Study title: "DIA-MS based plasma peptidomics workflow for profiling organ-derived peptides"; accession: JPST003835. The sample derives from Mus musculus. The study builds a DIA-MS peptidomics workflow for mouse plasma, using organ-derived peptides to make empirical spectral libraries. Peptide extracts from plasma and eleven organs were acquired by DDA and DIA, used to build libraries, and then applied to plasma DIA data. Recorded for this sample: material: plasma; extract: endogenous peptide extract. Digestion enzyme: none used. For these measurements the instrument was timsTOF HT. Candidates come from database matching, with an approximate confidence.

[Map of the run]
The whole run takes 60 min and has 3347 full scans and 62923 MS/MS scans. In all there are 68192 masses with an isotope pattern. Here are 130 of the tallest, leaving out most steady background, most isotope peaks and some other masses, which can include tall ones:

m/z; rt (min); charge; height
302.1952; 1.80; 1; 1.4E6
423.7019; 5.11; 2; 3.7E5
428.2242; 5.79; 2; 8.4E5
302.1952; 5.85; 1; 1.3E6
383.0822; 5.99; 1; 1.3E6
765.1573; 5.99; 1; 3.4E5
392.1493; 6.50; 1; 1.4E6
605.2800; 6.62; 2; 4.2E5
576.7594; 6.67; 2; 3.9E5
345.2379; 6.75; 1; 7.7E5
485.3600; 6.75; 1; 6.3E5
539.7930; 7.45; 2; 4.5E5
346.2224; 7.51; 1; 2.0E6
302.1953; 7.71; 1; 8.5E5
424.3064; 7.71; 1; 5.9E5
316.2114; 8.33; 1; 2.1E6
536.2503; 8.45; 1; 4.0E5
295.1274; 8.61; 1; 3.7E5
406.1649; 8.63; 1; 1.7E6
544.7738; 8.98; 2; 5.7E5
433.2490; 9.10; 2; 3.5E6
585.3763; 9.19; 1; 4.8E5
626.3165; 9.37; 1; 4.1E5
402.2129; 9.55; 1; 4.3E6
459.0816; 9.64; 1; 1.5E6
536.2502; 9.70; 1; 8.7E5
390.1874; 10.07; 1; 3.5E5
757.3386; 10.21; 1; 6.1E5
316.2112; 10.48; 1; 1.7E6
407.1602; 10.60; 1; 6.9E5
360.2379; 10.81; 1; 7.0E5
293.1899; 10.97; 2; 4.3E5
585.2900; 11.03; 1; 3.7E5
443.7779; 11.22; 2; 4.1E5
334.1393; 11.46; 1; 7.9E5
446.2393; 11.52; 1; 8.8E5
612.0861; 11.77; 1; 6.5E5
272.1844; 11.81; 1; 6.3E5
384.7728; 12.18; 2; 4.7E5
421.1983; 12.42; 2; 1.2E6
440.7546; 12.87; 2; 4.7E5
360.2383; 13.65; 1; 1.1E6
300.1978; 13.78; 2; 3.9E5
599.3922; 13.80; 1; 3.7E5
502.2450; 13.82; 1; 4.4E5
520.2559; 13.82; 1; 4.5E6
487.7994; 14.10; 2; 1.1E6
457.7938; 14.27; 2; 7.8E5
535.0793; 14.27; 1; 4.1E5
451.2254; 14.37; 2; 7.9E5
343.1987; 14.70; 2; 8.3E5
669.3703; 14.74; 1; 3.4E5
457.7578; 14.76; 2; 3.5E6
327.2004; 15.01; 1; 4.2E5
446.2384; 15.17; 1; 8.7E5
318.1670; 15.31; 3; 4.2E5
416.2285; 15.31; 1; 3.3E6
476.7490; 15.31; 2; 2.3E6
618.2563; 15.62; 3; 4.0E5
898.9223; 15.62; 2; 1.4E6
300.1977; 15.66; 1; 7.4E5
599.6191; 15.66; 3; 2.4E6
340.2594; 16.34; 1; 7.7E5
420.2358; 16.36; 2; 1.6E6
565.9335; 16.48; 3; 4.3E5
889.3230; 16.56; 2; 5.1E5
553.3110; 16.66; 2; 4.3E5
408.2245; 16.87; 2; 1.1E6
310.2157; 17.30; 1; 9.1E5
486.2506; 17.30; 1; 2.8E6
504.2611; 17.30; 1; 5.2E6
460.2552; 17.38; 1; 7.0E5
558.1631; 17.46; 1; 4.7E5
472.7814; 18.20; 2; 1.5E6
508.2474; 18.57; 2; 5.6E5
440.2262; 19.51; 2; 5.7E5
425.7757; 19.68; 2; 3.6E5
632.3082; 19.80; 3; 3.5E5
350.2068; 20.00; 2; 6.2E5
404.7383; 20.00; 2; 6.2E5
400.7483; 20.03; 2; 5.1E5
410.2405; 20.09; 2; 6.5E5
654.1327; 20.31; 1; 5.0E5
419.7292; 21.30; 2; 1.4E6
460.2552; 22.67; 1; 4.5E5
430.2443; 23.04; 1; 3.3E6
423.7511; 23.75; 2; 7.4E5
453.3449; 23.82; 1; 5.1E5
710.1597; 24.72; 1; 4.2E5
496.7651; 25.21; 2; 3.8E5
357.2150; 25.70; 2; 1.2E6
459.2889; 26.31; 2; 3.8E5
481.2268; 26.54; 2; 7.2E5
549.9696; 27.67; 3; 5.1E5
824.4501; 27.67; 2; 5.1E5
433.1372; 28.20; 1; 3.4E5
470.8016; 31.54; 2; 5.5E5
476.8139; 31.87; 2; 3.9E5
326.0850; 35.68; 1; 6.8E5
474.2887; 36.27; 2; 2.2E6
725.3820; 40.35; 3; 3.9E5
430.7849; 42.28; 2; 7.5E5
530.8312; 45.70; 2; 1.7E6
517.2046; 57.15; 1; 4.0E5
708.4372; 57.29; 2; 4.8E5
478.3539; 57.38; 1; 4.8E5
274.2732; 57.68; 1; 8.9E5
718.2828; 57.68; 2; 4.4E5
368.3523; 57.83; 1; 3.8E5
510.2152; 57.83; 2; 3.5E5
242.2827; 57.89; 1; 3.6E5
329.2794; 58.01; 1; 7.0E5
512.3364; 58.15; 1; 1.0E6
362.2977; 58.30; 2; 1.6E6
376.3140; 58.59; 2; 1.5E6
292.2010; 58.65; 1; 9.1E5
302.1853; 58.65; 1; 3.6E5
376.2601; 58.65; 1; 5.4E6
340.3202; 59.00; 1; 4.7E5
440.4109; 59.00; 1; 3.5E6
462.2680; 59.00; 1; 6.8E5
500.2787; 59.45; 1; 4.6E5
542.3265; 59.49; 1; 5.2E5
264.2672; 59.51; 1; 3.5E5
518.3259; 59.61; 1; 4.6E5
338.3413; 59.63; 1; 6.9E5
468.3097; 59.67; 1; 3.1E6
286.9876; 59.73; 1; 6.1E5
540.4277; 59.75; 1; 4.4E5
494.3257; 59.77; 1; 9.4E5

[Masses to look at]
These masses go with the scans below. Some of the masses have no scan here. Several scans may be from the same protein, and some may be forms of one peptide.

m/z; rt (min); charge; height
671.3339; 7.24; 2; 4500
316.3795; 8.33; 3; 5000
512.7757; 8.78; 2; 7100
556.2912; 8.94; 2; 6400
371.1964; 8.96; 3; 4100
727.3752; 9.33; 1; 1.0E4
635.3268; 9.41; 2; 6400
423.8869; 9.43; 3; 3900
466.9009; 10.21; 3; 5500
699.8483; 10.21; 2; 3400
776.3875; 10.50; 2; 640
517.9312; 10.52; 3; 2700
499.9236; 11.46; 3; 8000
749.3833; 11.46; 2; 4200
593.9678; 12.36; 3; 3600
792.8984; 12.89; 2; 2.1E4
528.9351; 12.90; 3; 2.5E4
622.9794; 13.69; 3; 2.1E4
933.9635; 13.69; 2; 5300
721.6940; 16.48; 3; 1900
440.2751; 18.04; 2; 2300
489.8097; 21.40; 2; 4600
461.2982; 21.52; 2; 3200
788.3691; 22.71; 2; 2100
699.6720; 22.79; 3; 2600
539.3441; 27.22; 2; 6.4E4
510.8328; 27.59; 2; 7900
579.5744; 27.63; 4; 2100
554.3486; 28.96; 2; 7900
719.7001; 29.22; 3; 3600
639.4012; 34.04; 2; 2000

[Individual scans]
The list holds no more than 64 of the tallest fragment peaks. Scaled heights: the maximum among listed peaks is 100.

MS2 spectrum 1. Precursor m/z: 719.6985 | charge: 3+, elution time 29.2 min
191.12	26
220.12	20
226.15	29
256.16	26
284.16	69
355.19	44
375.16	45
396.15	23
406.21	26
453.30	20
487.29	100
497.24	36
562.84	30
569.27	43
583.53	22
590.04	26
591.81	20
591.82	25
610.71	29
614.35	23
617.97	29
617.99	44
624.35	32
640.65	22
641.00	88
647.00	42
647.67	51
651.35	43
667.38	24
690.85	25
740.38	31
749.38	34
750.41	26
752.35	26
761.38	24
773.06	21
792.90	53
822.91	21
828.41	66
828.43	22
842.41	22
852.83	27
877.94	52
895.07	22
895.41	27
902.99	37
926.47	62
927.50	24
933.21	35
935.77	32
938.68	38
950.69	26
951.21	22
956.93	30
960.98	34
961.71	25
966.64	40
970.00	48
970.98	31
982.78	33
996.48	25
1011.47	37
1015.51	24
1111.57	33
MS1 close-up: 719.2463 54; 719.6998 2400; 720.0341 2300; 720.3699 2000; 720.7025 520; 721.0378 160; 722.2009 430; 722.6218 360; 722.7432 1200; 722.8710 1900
Likeliest peptide: AFSPVASVESASGETLHSPKVG (90%)
Labelled peaks: 487.29 = y5, 591.81 = y12(2+), 617.99 = y19(3+), 624.35 = y6, 647.00 = y20(3+), 690.85 = y14-H2O(2+), 740.38 = y15-H2O(2+), 749.38 = y15(2+), 792.90 = y16(2+), 828.41 = y17(2+), 877.94 = y18(2+), 926.47 = y19(2+), 960.98 = y20-H2O(2+), 970.00 = y20(2+), 1111.57 = y11

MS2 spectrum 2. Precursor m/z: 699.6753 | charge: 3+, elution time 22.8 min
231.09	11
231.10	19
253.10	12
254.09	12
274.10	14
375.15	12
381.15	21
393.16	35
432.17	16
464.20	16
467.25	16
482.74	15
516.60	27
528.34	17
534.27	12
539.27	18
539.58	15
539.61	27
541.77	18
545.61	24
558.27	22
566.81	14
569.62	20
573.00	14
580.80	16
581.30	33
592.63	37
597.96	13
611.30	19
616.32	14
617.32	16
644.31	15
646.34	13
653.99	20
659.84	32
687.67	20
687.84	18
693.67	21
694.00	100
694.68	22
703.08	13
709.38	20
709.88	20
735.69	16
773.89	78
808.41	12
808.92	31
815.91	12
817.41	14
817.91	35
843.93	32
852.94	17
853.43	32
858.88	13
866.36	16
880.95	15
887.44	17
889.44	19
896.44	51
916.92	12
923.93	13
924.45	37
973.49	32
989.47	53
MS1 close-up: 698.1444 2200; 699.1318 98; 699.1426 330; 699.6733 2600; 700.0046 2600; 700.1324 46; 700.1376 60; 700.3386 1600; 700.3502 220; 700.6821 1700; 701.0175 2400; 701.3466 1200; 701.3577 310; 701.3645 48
Likeliest peptide: HDLRHAFSPVASVESASGET (99%)
Labelled peaks: 231.10 = y2-H2O, 375.15 = y4-H2O, 393.16 = y4, 464.20 = y5, 482.74 = b8(2+), 580.80 = b10(2+), 616.32 = b11(2+), 653.99 = y19(3+), 659.84 = b12(2+), 693.67 = parent-H2O(3+), 694.00 = parent-NH3(3+), 709.38 = b13(2+), 709.88 = b13(2+) M+1, 773.89 = b14(2+), 808.41 = b15-H2O(2+), 817.41 = b15(2+), 843.93 = b16-H2O(2+), 852.94 = b16(2+), 866.36 = y9, 887.44 = b17-H2O(2+), 896.44 = b17(2+), 989.47 = b19(2+)

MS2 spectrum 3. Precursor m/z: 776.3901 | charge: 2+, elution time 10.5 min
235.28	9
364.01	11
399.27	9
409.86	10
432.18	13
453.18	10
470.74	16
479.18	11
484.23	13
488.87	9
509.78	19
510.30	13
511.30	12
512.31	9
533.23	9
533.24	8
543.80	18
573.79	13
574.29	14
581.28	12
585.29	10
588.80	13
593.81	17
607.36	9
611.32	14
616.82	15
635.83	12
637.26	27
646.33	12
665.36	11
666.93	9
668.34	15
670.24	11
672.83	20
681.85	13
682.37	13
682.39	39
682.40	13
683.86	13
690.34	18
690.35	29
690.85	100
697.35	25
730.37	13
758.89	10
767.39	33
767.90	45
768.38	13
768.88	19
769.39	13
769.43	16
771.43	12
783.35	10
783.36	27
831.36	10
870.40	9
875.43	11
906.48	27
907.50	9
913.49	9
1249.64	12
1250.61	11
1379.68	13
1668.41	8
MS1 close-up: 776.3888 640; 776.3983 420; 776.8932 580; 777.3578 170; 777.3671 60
Likeliest peptide: SASGETLHSPKVGQPG (98%)
Labelled peaks: 484.23 = b10(2+), 510.30 = int PKVGQ, 533.23 = b6, 588.80 = b12-H2O(2+), 607.36 = int PKVGQP, 616.82 = y12-NH3(2+), 665.36 = y7-NH3, 681.85 = b14-NH3(2+), 682.39 = y7, 690.35 = b14(2+), 697.35 = y14(2+), 730.37 = b15-NH3(2+), 767.39 = parent-H2O(2+), 769.43 = y8, 783.36 = b8, 870.40 = b9, 906.48 = y9, 1249.64 = y12, 1379.68 = b14

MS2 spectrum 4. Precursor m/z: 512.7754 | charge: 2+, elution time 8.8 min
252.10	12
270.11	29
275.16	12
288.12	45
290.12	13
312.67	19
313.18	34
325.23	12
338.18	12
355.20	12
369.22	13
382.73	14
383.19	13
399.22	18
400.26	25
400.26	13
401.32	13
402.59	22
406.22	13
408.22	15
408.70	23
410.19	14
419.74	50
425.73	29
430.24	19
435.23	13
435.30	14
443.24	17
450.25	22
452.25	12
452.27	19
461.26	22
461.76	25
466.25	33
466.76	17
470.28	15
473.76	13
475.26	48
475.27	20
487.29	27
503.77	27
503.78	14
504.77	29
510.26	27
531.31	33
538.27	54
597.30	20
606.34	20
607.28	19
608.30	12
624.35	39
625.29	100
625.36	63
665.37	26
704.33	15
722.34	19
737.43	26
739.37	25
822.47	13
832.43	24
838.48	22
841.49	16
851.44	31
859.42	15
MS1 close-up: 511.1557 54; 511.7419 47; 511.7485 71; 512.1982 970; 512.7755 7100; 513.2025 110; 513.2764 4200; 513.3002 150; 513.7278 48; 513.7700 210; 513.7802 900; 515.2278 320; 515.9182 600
Likeliest peptide: GETLHSPKVG (99%)
Labelled peaks: 270.11 = b3-H2O, 288.12 = b3, 312.67 = y6(2+), 369.22 = y7(2+), 383.19 = b4-H2O, 400.26 = y4, 419.74 = y8(2+), 425.73 = b8(2+), 435.23 = int LHSP, 450.25 = int HSPK, 466.25 = b9-H2O(2+), 475.26 = b9(2+), 487.29 = y5, 503.77 = parent-H2O(2+), 538.27 = b5, 597.30 = a6, 606.34 = y6-H2O, 607.28 = b6-H2O, 624.35 = y6, 625.29 = b6, 704.33 = b7-H2O, 722.34 = b7, 737.43 = y7, 832.43 = b8-H2O, 838.48 = y8

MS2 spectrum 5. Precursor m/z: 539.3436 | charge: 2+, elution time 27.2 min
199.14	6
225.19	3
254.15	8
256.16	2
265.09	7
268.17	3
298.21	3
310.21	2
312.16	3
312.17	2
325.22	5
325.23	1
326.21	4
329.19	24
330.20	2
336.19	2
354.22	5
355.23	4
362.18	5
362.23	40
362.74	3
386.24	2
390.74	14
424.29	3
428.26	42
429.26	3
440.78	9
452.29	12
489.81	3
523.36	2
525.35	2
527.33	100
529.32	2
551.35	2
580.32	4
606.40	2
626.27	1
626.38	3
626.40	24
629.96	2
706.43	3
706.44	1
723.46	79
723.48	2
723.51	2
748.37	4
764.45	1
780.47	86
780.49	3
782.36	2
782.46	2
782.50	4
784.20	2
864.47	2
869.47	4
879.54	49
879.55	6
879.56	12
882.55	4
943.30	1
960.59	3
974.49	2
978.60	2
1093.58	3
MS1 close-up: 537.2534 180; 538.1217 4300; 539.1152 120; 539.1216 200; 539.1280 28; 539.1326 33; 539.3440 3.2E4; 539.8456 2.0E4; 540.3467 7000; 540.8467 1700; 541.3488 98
Likeliest peptide: VVVGPVVVPRG (99%)
Labelled peaks: 199.14 = b2, 254.15 = int VGP, 256.16 = int VVG, 312.16 = y3-NH3, 329.19 = y3, 355.23 = b4, 362.23 = y7(2+), 390.74 = y8(2+), 424.29 = a5, 428.26 = y4, 452.29 = b5, 489.81 = y10(2+), 523.36 = a6, 527.33 = y5, 551.35 = b6, 626.40 = y6, 706.43 = y7-NH3, 723.46 = y7, 780.47 = y8, 879.54 = y9, 978.60 = y10

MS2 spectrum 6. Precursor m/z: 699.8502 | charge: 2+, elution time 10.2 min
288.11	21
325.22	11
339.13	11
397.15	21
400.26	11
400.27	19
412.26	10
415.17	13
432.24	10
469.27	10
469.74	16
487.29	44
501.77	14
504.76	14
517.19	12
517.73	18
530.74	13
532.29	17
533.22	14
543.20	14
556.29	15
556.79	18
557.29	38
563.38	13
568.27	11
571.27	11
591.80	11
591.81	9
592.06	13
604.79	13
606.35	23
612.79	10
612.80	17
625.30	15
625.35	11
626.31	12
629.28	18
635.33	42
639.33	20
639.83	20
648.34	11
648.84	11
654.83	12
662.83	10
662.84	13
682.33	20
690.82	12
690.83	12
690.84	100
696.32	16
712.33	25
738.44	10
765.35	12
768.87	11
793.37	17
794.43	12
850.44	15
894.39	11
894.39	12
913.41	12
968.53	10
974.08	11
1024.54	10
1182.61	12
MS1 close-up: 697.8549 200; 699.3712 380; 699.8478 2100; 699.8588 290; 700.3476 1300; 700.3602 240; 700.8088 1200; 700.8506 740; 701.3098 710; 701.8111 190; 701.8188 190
Against scan 4, this peptide measures about 374.15 Da heavier. Shared peaks include scan 4's y4 and y5. Shifted by that mass, divided by the ion's charge: scan 4's b8(2+) to 612.80 (b12(2+) here), y7(2+) to 556.29 (y11(2+) here).
Likeliest peptide: ESASGETLHSPKVG (99%)
Labelled peaks: 400.26 = y4, 412.26 = int SPKV, 469.27 = y5-H2O, 487.29 = y5, 543.20 = b6-H2O, 556.29 = y11(2+), 556.79 = y11(2+) M+1, 591.81 = y12(2+), 612.80 = b12(2+), 635.33 = y13(2+), 690.84 = parent-H2O(2+), 894.39 = b9-H2O, 1024.54 = y10, 1182.61 = y12

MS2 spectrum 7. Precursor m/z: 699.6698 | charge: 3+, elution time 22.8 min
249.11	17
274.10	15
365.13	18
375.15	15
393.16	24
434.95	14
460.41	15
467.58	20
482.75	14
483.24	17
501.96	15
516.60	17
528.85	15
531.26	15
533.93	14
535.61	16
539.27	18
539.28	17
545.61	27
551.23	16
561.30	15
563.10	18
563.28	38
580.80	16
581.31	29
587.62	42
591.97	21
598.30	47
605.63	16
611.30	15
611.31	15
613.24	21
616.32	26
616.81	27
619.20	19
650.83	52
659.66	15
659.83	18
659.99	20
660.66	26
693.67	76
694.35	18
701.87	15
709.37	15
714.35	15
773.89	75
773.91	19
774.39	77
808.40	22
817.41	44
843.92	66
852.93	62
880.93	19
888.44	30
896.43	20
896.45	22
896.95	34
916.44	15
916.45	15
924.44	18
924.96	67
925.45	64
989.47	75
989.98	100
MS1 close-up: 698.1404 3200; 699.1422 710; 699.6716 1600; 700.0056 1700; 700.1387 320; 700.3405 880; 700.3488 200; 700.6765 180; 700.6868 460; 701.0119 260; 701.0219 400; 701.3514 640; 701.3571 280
The same precursor as scan 2 and at about the same time. Recurring here: that scan's b12(2+), b13(2+), b14(2+), b15(2+), b16(2+), b17(2+), b19(2+) and y4.
Likeliest peptide: HDLRHAFSPVASVESASGET (99%)
Labelled peaks: 249.11 = y2, 375.15 = y4-H2O, 393.16 = y4, 482.75 = b8(2+), 531.26 = b9(2+), 551.23 = y6, 580.80 = b10(2+), 616.32 = b11(2+), 650.83 = b12-H2O(2+), 659.83 = b12(2+), 693.67 = parent-H2O(3+), 709.37 = b13(2+), 773.89 = b14(2+), 774.39 = b14(2+) M+1, 808.40 = b15-H2O(2+), 817.41 = b15(2+), 843.92 = b16-H2O(2+), 852.93 = b16(2+), 896.45 = b17(2+), 896.95 = b17(2+) M+1, 916.44 = b18-NH3(2+), 924.96 = b18(2+), 989.47 = b19(2+), 989.98 = b19(2+) M+1

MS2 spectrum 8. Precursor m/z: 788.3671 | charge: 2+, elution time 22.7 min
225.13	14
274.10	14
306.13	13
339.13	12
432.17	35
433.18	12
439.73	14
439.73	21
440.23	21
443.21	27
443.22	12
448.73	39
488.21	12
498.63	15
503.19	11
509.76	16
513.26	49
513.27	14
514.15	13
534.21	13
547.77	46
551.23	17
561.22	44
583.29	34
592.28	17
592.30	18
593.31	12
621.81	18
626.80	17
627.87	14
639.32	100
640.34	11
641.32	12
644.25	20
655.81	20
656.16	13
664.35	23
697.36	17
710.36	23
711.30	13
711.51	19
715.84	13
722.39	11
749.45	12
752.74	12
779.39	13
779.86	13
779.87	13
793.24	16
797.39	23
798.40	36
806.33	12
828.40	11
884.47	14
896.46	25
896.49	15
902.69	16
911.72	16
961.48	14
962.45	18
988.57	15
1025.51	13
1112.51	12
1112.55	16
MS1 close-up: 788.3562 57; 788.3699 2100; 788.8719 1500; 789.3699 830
Against scan 7, this peptide measures about 521.27 Da lighter. The peaks in common include scan 7's y6. Shifted by that mass, divided by the ion's charge: that scan's b13(2+) to 448.73 (b9(2+) here), b14(2+) to 513.26 (b10(2+) here), b16(2+) to 592.30 (b12(2+) here).
Likeliest peptide: HAFSPVASVESASGET (99%)
Labelled peaks: 306.13 = y3, 439.73 = b9-H2O(2+), 443.21 = b4, 448.73 = b9(2+), 513.26 = b10(2+), 547.77 = b11-H2O(2+), 551.23 = y6, 583.29 = b12-H2O(2+), 592.30 = b12(2+), 626.80 = b13-H2O(2+), 639.32 = b6, 710.36 = b7, 779.39 = b8-H2O, 779.86 = parent-NH3(2+), 797.39 = b8, 896.46 = b9, 1025.51 = b10, 1112.55 = b11

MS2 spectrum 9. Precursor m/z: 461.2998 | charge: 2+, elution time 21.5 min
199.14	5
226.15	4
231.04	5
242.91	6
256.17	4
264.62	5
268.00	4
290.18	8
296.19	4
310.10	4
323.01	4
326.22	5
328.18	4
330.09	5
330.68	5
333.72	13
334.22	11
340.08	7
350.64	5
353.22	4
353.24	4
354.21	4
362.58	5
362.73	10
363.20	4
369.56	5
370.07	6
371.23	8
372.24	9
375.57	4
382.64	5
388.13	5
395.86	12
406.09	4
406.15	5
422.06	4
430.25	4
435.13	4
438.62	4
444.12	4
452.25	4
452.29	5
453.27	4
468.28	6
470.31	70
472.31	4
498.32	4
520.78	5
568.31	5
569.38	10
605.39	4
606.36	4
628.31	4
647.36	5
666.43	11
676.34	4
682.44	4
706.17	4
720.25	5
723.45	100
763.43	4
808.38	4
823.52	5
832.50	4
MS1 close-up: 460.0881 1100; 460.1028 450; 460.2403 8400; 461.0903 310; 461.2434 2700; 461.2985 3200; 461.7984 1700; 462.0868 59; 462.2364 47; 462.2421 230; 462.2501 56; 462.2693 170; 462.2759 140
Compared with scan 5, this peptide measures about 156.09 Da lighter. Shifted by that mass: scan 5's y5 to 371.23 (y3 here), y6 to 470.31 (y4 here), y9 to 723.45 (y7 here).
Likeliest peptide: VVGPVVVPR (99%)
Labelled peaks: 256.17 = b3, 333.72 = y6(2+), 353.22 = b4, 354.21 = y3-NH3, 371.23 = y3, 452.29 = b5, 470.31 = y4, 569.38 = y5, 666.43 = y6, 723.45 = y7

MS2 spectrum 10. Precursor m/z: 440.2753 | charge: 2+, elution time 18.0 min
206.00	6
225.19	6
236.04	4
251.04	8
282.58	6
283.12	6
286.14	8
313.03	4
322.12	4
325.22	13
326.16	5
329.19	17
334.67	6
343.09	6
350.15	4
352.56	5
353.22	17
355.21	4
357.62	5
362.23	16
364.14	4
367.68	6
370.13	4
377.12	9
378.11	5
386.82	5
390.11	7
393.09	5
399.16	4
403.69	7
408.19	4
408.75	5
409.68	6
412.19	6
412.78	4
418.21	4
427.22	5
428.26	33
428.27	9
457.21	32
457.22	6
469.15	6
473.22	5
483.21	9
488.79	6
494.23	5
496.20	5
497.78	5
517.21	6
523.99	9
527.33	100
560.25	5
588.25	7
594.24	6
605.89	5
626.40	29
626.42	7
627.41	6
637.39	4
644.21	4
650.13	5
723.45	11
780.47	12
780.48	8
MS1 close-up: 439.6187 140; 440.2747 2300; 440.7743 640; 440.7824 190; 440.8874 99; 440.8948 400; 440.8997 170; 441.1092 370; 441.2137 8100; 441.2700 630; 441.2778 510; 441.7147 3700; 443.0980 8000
Compared with scan 5, the neutral mass is about 198.14 Da lighter. Shared peaks include scan 5's y3, y4, y5, y6, y7, y7(2+) and y8. Shifted by that mass: that scan's b6 to 353.22 (b4 here).
Likeliest peptide: VGPVVVPRG (99%)
Labelled peaks: 325.22 = a4, 329.19 = y3, 353.22 = b4, 362.23 = y7(2+), 428.26 = y4, 527.33 = y5, 626.40 = y6, 723.45 = y7, 780.47 = y8

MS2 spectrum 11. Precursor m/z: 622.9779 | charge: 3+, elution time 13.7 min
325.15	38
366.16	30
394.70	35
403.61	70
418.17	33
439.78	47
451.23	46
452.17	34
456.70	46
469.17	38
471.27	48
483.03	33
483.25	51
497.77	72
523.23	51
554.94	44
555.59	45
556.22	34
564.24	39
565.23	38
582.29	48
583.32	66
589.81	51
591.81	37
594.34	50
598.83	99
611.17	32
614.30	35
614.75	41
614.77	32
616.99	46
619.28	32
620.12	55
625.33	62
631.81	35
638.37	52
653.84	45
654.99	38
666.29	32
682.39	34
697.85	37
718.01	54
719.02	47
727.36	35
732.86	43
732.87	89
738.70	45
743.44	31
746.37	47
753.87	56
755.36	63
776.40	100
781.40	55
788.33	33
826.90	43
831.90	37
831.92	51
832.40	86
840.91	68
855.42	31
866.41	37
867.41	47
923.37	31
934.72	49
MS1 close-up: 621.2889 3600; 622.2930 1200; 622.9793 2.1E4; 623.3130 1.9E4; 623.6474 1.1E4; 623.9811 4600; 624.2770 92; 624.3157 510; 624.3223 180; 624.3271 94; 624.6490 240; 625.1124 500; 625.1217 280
Likeliest peptide: SVESASGETLHSPKVGQPG (90%)
Labelled peaks: 625.33 = y12(2+), 653.84 = y13(2+), 682.39 = y7, 732.87 = y15(2+), 746.37 = b15-H2O(2+), 776.40 = y16(2+), 831.90 = y17-H2O(2+), 832.40 = y17-NH3(2+), 840.91 = y17(2+)

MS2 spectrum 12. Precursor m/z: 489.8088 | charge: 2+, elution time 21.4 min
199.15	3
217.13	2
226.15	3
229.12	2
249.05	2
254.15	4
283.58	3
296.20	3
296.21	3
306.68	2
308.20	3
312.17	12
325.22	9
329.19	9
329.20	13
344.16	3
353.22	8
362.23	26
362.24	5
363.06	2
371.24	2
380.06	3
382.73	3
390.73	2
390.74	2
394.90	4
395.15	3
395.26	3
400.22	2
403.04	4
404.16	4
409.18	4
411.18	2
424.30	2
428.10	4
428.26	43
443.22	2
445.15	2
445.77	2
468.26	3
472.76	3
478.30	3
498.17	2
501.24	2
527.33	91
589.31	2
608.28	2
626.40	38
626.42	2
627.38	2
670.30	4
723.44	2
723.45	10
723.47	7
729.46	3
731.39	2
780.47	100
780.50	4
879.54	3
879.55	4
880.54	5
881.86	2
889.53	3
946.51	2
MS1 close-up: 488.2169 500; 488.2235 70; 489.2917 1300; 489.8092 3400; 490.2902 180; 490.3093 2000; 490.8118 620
Compared with scan 9, this peptide measures about 57.02 Da heavier. Shared peaks include scan 9's b4. Moved by the same mass, divided by the ion's charge: that scan's y3 to 428.26 (y4 here), y4 to 527.33 (y5 here), y5 to 626.40 (y6 here), y6 to 723.45 (y7 here), y6(2+) to 362.23 (y7(2+) here).
Likeliest peptide: VVGPVVVPRG (99%)
Labelled peaks: 199.15 = b2, 254.15 = int VGP, 296.20 = int PVV, 312.17 = y3-NH3, 325.22 = a4, 329.20 = y3, 353.22 = b4, 362.23 = y7(2+), 390.74 = y8(2+), 428.26 = y4, 527.33 = y5, 626.40 = y6, 723.45 = y7, 729.46 = b8-H2O, 780.47 = y8, 879.54 = y9

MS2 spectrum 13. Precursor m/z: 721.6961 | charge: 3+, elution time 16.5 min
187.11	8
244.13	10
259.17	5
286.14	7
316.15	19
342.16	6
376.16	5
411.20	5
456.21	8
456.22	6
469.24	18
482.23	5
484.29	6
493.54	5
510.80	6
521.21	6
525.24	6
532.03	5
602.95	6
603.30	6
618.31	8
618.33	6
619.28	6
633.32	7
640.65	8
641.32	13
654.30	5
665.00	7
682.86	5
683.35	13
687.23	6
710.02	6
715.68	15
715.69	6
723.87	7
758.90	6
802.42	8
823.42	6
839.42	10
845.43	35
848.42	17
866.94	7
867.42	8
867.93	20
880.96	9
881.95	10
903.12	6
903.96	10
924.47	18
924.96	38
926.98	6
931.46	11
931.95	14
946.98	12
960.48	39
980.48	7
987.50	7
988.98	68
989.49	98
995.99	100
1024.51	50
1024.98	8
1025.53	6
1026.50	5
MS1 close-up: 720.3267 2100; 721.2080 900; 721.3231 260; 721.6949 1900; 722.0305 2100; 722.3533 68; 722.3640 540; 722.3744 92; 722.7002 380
Against scan 11, this peptide measures about 296.15 Da heavier. Shifted by that mass, divided by the ion's charge: scan 11's y15(2+) to 880.96 (y19(2+) here), y16(2+) to 924.47 (y20(2+) here), y17(2+) to 988.98 (y21(2+) here).
Likeliest peptide: SVESASGETLHSPKVGQPGAAGP (90%)
Labelled peaks: 244.13 = y3, 316.15 = b3, 456.21 = b5-H2O, 469.24 = y6, 715.69 = parent-H2O(3+), 845.43 = y18(2+), 880.96 = y19(2+), 924.47 = y20(2+), 924.96 = b19(2+), 960.48 = b20(2+), 980.48 = y21-NH3(2+), 988.98 = y21(2+), 989.49 = y21(2+) M+1, 995.99 = b21(2+), 1024.51 = b22(2+)

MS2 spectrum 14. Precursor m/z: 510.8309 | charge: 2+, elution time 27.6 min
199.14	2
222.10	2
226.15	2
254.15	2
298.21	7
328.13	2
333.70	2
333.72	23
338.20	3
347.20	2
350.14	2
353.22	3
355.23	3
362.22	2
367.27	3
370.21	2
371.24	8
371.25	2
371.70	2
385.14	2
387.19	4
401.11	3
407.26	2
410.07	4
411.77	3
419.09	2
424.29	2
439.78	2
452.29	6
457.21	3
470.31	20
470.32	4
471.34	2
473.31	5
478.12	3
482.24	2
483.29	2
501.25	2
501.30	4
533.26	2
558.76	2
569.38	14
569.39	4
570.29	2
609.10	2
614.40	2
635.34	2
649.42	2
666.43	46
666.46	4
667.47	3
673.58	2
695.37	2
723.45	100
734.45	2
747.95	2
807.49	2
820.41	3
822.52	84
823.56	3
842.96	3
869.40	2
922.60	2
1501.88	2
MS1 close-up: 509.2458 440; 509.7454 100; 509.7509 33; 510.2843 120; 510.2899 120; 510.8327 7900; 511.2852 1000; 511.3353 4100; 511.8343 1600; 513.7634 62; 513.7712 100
Relative to scan 5, this peptide measures about 57.03 Da lighter. Recurring here: that scan's b2, b4 and b5. Shifted by that mass, divided by the ion's charge: scan 5's y4 to 371.24 (y3 here), y5 to 470.31 (y4 here), y6 to 569.38 (y5 here), y7 to 666.43 (y6 here), y7(2+) to 333.72 (y6(2+) here).
Likeliest peptide: VVVGPVVVPR (99%)
Labelled peaks: 199.14 = b2, 254.15 = int VGP, 298.21 = b3, 333.72 = y6(2+), 353.22 = int VVGP, 355.23 = b4, 362.22 = y7(2+), 371.24 = y3, 424.29 = a5, 452.29 = b5, 470.31 = y4, 569.38 = y5, 666.43 = y6, 723.45 = y7, 822.52 = y8

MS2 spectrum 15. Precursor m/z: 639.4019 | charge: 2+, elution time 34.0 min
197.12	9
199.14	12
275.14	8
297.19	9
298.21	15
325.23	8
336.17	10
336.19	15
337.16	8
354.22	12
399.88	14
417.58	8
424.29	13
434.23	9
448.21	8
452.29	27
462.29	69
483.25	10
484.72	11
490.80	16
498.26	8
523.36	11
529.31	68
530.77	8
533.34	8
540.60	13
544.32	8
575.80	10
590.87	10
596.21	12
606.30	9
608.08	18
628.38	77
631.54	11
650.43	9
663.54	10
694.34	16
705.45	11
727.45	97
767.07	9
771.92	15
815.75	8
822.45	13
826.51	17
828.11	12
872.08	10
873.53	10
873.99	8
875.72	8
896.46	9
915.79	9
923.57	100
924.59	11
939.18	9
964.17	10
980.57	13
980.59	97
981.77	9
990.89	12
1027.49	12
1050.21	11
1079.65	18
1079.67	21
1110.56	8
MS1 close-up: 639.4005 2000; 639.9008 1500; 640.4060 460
Relative to scan 5, this peptide measures about 200.12 Da heavier. The peaks in common include scan 5's b2 and b5. Shifted by that mass: that scan's y3 to 529.31 (y5 here), y4 to 628.38 (y6 here), y5 to 727.45 (y7 here), y6 to 826.51 (y8 here), y7 to 923.57 (y9 here).
Likeliest peptide: VVVGPVVVPRGLS (99%)
Labelled peaks: 199.14 = b2, 298.21 = b3, 424.29 = a5, 452.29 = b5, 462.29 = y9(2+), 490.80 = y10(2+), 529.31 = y5, 533.34 = b6-H2O, 628.38 = y6, 650.43 = b7, 727.45 = y7, 826.51 = y8, 923.57 = y9, 980.59 = y10, 1079.65 = y11

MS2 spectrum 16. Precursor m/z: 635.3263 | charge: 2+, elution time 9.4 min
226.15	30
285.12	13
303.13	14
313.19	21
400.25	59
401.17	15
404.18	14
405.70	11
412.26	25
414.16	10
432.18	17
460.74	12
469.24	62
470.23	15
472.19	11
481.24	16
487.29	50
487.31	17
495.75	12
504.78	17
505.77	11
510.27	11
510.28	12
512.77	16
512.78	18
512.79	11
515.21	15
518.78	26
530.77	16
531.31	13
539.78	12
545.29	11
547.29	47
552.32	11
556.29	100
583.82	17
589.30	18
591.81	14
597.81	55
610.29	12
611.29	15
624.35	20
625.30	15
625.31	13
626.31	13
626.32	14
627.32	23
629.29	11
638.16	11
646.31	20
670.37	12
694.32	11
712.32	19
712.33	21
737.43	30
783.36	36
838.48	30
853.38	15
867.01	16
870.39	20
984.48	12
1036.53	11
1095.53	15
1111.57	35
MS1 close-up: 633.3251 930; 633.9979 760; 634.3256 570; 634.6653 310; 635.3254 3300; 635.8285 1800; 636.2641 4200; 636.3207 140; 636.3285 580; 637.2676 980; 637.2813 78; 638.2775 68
Against scan 6, the neutral mass is about 129.05 Da lighter. Shared peaks include that scan's y4, y5, y11(2+) and y12(2+).
Likeliest peptide: SASGETLHSPKVG (99%)
Labelled peaks: 285.12 = b4-H2O, 303.13 = b4, 313.19 = int SPK, 400.25 = y4, 404.18 = a5, 412.26 = int SPKV, 414.16 = b5-H2O, 432.18 = b5, 481.24 = int ETLH, 487.29 = y5, 512.77 = y10(2+), 515.21 = b6-H2O, 547.29 = y11-H2O(2+), 556.29 = y11(2+), 589.30 = b12-NH3(2+), 591.81 = y12(2+), 597.81 = b12(2+), 624.35 = y6, 626.32 = parent-H2O(2+), 646.31 = b7, 737.43 = y7, 783.36 = b8, 838.48 = y8, 870.39 = b9, 1095.53 = b11, 1111.57 = y11

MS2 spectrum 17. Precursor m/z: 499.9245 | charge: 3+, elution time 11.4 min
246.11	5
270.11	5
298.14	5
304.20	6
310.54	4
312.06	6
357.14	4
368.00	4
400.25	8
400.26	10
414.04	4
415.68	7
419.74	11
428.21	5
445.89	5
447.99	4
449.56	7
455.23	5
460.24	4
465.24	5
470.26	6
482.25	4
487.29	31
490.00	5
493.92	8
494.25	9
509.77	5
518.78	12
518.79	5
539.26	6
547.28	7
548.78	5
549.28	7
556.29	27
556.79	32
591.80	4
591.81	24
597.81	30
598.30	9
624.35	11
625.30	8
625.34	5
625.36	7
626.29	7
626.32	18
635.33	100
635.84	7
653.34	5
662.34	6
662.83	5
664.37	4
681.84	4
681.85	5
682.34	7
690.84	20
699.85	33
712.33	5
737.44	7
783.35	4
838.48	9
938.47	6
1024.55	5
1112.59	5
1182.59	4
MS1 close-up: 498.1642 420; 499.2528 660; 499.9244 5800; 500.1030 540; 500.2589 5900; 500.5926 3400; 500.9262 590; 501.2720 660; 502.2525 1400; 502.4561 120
Against scan 6, this peptide measures about 99.07 Da heavier. The peaks in common include scan 6's y4, y5, y10, y11(2+), y12, y12(2+) and y13(2+). Moved by the same mass, divided by the ion's charge: that scan's b12(2+) to 662.34 (b13(2+) here).
Likeliest peptide: VESASGETLHSPKVG (99%)
Labelled peaks: 246.11 = int SAS, 298.14 = b3-H2O, 400.25 = y4, 419.74 = y8(2+), 470.26 = y5-NH3, 487.29 = y5, 493.92 = parent-H2O(3+), 494.25 = parent-NH3(3+), 547.28 = y11-H2O(2+), 556.29 = y11(2+), 556.79 = y11(2+) M+1, 591.81 = y12(2+), 624.35 = y6, 626.32 = y13-H2O(2+), 635.33 = y13(2+), 662.34 = b13(2+), 690.84 = y14-H2O(2+), 699.85 = y14(2+), 737.44 = y7, 838.48 = y8, 1024.55 = y10, 1182.59 = y12

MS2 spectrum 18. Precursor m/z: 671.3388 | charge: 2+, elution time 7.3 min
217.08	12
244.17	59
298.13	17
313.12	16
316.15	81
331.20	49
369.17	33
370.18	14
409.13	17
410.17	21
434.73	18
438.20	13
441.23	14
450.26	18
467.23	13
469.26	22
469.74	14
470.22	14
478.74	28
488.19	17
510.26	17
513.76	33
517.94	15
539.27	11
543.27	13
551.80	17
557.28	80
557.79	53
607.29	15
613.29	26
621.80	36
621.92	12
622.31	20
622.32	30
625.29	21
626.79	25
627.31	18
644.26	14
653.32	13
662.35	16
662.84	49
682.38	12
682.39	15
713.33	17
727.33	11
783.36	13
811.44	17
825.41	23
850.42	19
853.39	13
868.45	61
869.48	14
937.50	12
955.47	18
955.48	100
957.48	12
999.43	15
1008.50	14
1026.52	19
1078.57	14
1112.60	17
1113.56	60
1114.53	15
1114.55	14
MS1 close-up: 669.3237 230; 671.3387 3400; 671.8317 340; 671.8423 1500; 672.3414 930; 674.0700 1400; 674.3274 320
Against scan 17, this peptide measures about 156.09 Da lighter. Shifted by that mass: that scan's y4 to 244.17 (y2 here), y5 to 331.20 (y3 here), y8 to 682.38 (y6 here), y10 to 868.45 (y8 here), y12 to 1026.52 (y10 here).
Likeliest peptide: VESASGETLHSPK (99%)
Labelled peaks: 217.08 = int ES, 244.17 = y2, 316.15 = b3, 331.20 = y3, 369.17 = b4-H2O, 434.73 = y8(2+), 469.74 = y9-NH3(2+), 513.76 = y10(2+), 557.28 = y11(2+), 613.29 = y12-NH3(2+), 621.80 = y12(2+), 682.38 = y6, 811.44 = y7, 868.45 = y8, 955.48 = y9, 1008.50 = y10-H2O, 1026.52 = y10, 1113.56 = y11

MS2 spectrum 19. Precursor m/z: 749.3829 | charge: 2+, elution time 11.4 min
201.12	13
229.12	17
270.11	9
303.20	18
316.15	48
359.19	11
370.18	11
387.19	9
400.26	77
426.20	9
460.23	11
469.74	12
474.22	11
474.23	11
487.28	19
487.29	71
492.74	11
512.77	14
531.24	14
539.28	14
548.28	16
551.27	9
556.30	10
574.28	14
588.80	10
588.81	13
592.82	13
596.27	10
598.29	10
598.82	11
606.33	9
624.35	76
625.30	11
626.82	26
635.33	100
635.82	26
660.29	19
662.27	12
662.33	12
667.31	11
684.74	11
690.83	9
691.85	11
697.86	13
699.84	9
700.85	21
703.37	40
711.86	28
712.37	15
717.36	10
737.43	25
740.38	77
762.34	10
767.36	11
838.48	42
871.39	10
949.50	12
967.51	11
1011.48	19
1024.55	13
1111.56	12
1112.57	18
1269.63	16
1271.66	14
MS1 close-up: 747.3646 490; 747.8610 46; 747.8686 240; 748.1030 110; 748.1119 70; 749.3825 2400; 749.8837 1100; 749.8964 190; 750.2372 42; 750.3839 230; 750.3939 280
Same neutral mass as scan 17, at another charge and at about the same time. Shared peaks include that scan's y5, y6, y7, y8, y10, y11(2+), y13(2+) and y14(2+).
Likeliest peptide: VESASGETLHSPKVG (99%)
Labelled peaks: 201.12 = a2, 229.12 = b2, 303.20 = y3, 316.15 = b3, 359.19 = a4, 387.19 = b4, 400.26 = y4, 474.22 = b5, 487.29 = y5, 512.77 = y10(2+), 531.24 = b6, 556.30 = y11(2+), 598.29 = b12(2+), 606.33 = y6-H2O, 624.35 = y6, 626.82 = y13-NH3(2+), 635.33 = y13(2+), 660.29 = b7, 662.33 = b13(2+), 690.83 = y14-H2O(2+), 699.84 = y14(2+), 711.86 = b14(2+), 737.43 = y7, 740.38 = parent-H2O(2+), 838.48 = y8, 949.50 = y9-H2O, 967.51 = y9, 1011.48 = b10, 1024.55 = y10, 1111.56 = y11, 1269.63 = y13

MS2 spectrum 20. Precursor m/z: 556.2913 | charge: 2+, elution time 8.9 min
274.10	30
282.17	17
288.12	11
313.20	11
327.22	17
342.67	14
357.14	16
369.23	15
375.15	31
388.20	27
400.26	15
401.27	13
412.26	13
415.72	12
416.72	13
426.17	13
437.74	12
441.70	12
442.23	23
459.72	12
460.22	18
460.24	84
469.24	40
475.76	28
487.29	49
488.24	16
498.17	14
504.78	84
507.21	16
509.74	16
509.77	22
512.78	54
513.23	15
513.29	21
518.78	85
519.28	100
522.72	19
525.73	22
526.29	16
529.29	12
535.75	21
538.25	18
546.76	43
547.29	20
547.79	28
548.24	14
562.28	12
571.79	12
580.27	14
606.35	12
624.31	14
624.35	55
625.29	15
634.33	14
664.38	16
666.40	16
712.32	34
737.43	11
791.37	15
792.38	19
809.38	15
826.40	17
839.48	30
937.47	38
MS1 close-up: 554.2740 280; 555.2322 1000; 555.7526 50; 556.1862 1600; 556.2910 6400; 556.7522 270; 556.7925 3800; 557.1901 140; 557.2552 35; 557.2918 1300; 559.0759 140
Relative to scan 4, this peptide measures about 87.03 Da heavier. The peaks in common include that scan's y4, y5, y6 and y7. Shifted by that mass, divided by the ion's charge: scan 4's b3 to 375.15 (b4 here), b5 to 625.29 (b6 here), b6 to 712.32 (b7 here), b7 to 809.38 (b8 here), b8(2+) to 469.24 (b9(2+) here).
Likeliest peptide: SGETLHSPKVG (99%)
Labelled peaks: 274.10 = b3, 288.12 = int GET, 357.14 = b4-H2O, 375.15 = b4, 400.26 = y4, 412.26 = int SPKV, 460.24 = b9-H2O(2+), 469.24 = b9(2+), 475.76 = y9-NH3(2+), 487.29 = y5, 488.24 = b5, 509.77 = b10-H2O(2+), 512.78 = y10(2+), 518.78 = b10(2+), 519.28 = b10(2+) M+1, 547.29 = parent-H2O(2+), 547.79 = parent-NH3(2+), 624.35 = y6, 625.29 = b6, 712.32 = b7, 737.43 = y7, 791.37 = b8-H2O, 809.38 = b8, 937.47 = b9

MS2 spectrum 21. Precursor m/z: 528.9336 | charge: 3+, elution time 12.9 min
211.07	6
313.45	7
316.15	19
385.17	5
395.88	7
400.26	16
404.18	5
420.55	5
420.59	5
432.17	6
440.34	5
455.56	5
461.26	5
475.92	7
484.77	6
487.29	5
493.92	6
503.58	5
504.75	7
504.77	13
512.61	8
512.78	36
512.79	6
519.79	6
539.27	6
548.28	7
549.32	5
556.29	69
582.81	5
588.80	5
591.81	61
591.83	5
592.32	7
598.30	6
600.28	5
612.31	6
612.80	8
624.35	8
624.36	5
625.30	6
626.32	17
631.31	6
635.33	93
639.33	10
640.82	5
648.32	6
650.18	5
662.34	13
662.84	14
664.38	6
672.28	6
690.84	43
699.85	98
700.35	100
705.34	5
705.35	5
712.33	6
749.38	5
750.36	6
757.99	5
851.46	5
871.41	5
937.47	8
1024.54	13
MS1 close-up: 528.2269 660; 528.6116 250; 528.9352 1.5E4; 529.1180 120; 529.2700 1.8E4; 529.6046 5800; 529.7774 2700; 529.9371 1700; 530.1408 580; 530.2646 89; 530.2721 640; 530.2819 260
Against scan 17, the neutral mass is about 87.03 Da heavier. Recurring here: that scan's y4, y5, y6, y10, y11(2+), y12(2+), y13(2+) and y14(2+).
Likeliest peptide: SVESASGETLHSPKVG (99%)
Labelled peaks: 316.15 = b3, 385.17 = b4-H2O, 400.26 = y4, 487.29 = y5, 512.78 = y10(2+), 556.29 = y11(2+), 582.81 = y12-H2O(2+), 591.81 = y12(2+), 624.35 = y6, 626.32 = y13-H2O(2+), 635.33 = y13(2+), 690.84 = y14-H2O(2+), 699.85 = y14(2+), 700.35 = y14(2+) M+1, 749.38 = y15(2+), 1024.54 = y10

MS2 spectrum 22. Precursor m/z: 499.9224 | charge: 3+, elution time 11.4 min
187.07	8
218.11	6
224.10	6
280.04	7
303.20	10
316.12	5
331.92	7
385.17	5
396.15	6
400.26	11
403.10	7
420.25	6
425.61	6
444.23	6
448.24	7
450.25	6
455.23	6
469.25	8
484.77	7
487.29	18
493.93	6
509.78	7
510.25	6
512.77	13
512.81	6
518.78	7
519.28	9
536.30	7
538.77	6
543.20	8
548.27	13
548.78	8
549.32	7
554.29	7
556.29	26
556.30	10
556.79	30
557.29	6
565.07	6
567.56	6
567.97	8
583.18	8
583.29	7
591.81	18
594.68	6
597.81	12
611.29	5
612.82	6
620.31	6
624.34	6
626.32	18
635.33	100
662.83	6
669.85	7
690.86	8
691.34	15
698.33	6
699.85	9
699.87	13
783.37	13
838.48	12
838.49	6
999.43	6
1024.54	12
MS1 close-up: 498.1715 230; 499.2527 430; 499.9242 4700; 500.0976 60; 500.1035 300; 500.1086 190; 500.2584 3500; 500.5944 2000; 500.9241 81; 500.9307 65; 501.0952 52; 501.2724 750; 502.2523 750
The same neutral mass as scan 19, in a different charge state and at about the same time. The peaks in common include that scan's y5, y6, y8, y10, y10(2+), y11(2+), y13(2+) and y14(2+).
Likeliest peptide: VESASGETLHSPKVG (99%)
Labelled peaks: 303.20 = y3, 400.26 = y4, 487.29 = y5, 512.77 = y10(2+), 556.29 = y11(2+), 556.79 = y11(2+) M+1, 583.29 = y12-NH3(2+), 591.81 = y12(2+), 624.34 = y6, 626.32 = y13-H2O(2+), 635.33 = y13(2+), 691.34 = y14-NH3(2+), 699.85 = y14(2+), 838.48 = y8, 1024.54 = y10

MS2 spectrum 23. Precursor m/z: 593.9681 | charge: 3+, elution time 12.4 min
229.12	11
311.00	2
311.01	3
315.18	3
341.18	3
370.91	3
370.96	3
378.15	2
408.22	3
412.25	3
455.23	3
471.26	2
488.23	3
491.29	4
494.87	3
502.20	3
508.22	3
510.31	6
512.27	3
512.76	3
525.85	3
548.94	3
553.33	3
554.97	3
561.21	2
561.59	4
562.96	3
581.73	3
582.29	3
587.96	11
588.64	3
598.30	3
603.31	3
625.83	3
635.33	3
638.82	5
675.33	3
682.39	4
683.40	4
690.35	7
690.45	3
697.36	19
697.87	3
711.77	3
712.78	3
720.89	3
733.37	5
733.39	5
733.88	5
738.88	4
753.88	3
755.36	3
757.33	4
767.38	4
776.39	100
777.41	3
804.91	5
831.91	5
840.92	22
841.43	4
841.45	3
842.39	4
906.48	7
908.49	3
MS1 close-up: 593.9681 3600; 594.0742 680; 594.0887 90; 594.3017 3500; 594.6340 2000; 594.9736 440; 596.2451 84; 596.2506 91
Against scan 11, the neutral mass is about 87.03 Da lighter. Recurring here: that scan's y7, y16(2+) and y17(2+).
Likeliest peptide: VESASGETLHSPKVGQPG (90%)
Labelled peaks: 229.12 = b2, 510.31 = int PKVGQ, 587.96 = parent-H2O(3+), 682.39 = y7, 697.36 = y14(2+), 767.38 = y16-H2O(2+), 776.39 = y16(2+), 831.91 = y17-H2O(2+), 840.92 = y17(2+), 906.48 = y9

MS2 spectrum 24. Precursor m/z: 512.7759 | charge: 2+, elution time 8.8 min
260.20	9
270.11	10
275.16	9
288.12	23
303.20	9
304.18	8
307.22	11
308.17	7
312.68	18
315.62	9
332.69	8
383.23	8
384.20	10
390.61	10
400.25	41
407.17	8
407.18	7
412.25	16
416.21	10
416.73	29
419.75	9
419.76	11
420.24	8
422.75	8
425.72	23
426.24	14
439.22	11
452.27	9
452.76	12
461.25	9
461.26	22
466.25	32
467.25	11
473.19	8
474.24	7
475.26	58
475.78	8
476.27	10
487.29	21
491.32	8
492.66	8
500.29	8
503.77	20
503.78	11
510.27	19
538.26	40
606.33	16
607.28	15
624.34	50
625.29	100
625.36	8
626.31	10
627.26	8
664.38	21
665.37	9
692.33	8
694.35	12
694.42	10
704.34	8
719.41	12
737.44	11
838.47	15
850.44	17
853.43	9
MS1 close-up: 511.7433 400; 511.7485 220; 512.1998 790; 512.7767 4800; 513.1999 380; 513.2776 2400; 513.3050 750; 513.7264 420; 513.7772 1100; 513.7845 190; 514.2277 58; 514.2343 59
The same precursor as scan 4 and at about the same time. The peaks in common include scan 4's b9(2+), y4, y5, y6, y6(2+), y7, y8 and y8(2+).
Likeliest peptide: GETLHSPKVG (99%)
Labelled peaks: 270.11 = b3-H2O, 288.12 = b3, 303.20 = y3, 312.68 = y6(2+), 383.23 = y4-NH3, 400.25 = y4, 412.25 = int SPKV, 416.73 = b8-H2O(2+), 419.75 = y8(2+), 425.72 = b8(2+), 466.25 = b9-H2O(2+), 475.26 = b9(2+), 487.29 = y5, 503.77 = parent-H2O(2+), 510.27 = a5, 538.26 = b5, 606.33 = y6-H2O, 607.28 = b6-H2O, 624.34 = y6, 625.29 = b6, 704.34 = b7-H2O, 719.41 = y7-H2O, 737.44 = y7, 838.47 = y8, 850.44 = b8

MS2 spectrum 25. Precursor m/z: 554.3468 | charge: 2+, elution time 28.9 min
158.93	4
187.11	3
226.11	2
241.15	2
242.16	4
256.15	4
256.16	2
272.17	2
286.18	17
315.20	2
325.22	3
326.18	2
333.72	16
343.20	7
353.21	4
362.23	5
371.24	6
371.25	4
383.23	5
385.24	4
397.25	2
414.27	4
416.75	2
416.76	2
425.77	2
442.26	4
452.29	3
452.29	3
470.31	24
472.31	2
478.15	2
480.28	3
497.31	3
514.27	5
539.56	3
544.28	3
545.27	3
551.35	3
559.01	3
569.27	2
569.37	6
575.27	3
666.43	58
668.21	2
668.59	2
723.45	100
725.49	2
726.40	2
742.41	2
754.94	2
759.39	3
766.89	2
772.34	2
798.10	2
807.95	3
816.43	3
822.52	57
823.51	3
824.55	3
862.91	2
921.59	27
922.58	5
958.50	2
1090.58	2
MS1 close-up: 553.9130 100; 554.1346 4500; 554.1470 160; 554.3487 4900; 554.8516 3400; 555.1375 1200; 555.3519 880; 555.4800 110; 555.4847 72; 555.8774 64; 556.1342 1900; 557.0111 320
Relative to scan 14, the neutral mass is about 87.03 Da heavier. Shared peaks include scan 14's y3, y4, y5, y6, y6(2+), y7 and y8. Moved by the same mass: scan 14's b2 to 286.18 (b3 here), b3 to 385.24 (b4 here), b4 to 442.26 (b5 here).
Likeliest peptide: SVVVGPVVVPR (99%)
Labelled peaks: 187.11 = b2, 256.16 = int VVG, 272.17 = y2, 286.18 = b3, 333.72 = y6(2+), 362.23 = y7(2+), 371.24 = y3, 385.24 = b4, 414.27 = a5, 442.26 = b5, 470.31 = y4, 569.37 = y5, 666.43 = y6, 723.45 = y7, 822.52 = y8, 921.59 = y9

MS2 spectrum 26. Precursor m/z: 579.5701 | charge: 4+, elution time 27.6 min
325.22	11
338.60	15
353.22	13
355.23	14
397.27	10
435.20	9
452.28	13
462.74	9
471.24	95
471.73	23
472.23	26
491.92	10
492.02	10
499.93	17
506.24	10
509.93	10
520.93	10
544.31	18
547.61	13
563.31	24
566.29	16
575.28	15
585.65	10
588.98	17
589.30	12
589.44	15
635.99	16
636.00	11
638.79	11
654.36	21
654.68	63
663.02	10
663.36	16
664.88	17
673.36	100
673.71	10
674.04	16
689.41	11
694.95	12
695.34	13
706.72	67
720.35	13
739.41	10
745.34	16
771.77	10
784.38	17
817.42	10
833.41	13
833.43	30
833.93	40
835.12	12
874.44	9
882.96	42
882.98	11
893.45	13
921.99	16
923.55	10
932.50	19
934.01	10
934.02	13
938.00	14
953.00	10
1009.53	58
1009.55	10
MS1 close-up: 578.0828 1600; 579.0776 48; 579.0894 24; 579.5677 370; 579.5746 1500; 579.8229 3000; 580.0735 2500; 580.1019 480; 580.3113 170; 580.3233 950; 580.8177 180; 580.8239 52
Relative to scan 5, the neutral mass is about 1237.58 Da heavier. Shared peaks include that scan's b4 and b5. Shifted by that mass, divided by the ion's charge: scan 5's y8(2+) to 1009.53 (y18(2+) here).
Likeliest peptide: VVVGPVVVPRGLSDHRTYHDL (90%)
Labelled peaks: 353.22 = int VVGP, 355.23 = b4, 452.28 = b5, 471.24 = y7(2+), 588.98 = y15(3+), 654.36 = y17(3+), 673.36 = y18(3+), 739.41 = y20(3+), 833.43 = y14(2+), 833.93 = y14(2+) M+1, 874.44 = y15-NH3(2+), 882.96 = y15(2+), 932.50 = y16(2+), 1009.53 = y18(2+)

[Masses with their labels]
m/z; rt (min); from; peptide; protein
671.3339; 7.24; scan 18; VESASGETLHSPK; Ahsg
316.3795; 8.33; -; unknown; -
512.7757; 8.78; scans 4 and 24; GETLHSPKVG; Ahsg
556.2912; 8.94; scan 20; SGETLHSPKVG; Ahsg
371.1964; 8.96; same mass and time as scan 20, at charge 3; SGETLHSPKVG; Ahsg
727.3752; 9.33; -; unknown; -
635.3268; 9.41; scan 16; SASGETLHSPKVG; Ahsg
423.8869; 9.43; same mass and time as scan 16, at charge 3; SASGETLHSPKVG; Ahsg
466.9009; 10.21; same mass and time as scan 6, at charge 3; ESASGETLHSPKVG; Ahsg
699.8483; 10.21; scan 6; ESASGETLHSPKVG; Ahsg
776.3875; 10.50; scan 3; SASGETLHSPKVGQPG; Ahsg
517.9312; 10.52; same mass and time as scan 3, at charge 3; SASGETLHSPKVGQPG; Ahsg
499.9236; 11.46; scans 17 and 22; VESASGETLHSPKVG; Ahsg
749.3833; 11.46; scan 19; VESASGETLHSPKVG; Ahsg
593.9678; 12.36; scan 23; VESASGETLHSPKVGQPG; Ahsg
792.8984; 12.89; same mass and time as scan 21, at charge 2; SVESASGETLHSPKVG; Ahsg
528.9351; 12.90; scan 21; SVESASGETLHSPKVG; Ahsg
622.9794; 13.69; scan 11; SVESASGETLHSPKVGQPG; Ahsg
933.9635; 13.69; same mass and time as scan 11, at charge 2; SVESASGETLHSPKVGQPG; Ahsg
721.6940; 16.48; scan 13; SVESASGETLHSPKVGQPGAAGP; Ahsg
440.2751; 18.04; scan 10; VGPVVVPRG; Ahsg
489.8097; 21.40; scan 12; VVGPVVVPRG; Ahsg
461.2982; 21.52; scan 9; VVGPVVVPR; Ahsg
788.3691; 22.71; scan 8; HAFSPVASVESASGET; Ahsg
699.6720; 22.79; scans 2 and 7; HDLRHAFSPVASVESASGET; Ahsg
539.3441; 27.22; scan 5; VVVGPVVVPRG; Ahsg
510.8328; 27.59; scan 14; VVVGPVVVPR; Ahsg
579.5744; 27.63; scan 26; VVVGPVVVPRGLSDHRTYHDL; Ahsg
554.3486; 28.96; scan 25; SVVVGPVVVPR; Ahsg
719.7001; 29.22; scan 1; AFSPVASVESASGETLHSPKVG; Ahsg
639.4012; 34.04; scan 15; VVVGPVVVPRGLS; Ahsg

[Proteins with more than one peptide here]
- Scans 1, 2, 3, 4, 5, 6, 7, 8, 9, 10, 11, 12, 13, 14, 15, 16, 17, 18, 19, 20, 21, 22, 23, 24, 25 and 26: 22 peptides of Alpha-2-HS-glycoprotein (Ahsg, P29699). These scans cover residues 279-331 of its 345 residues.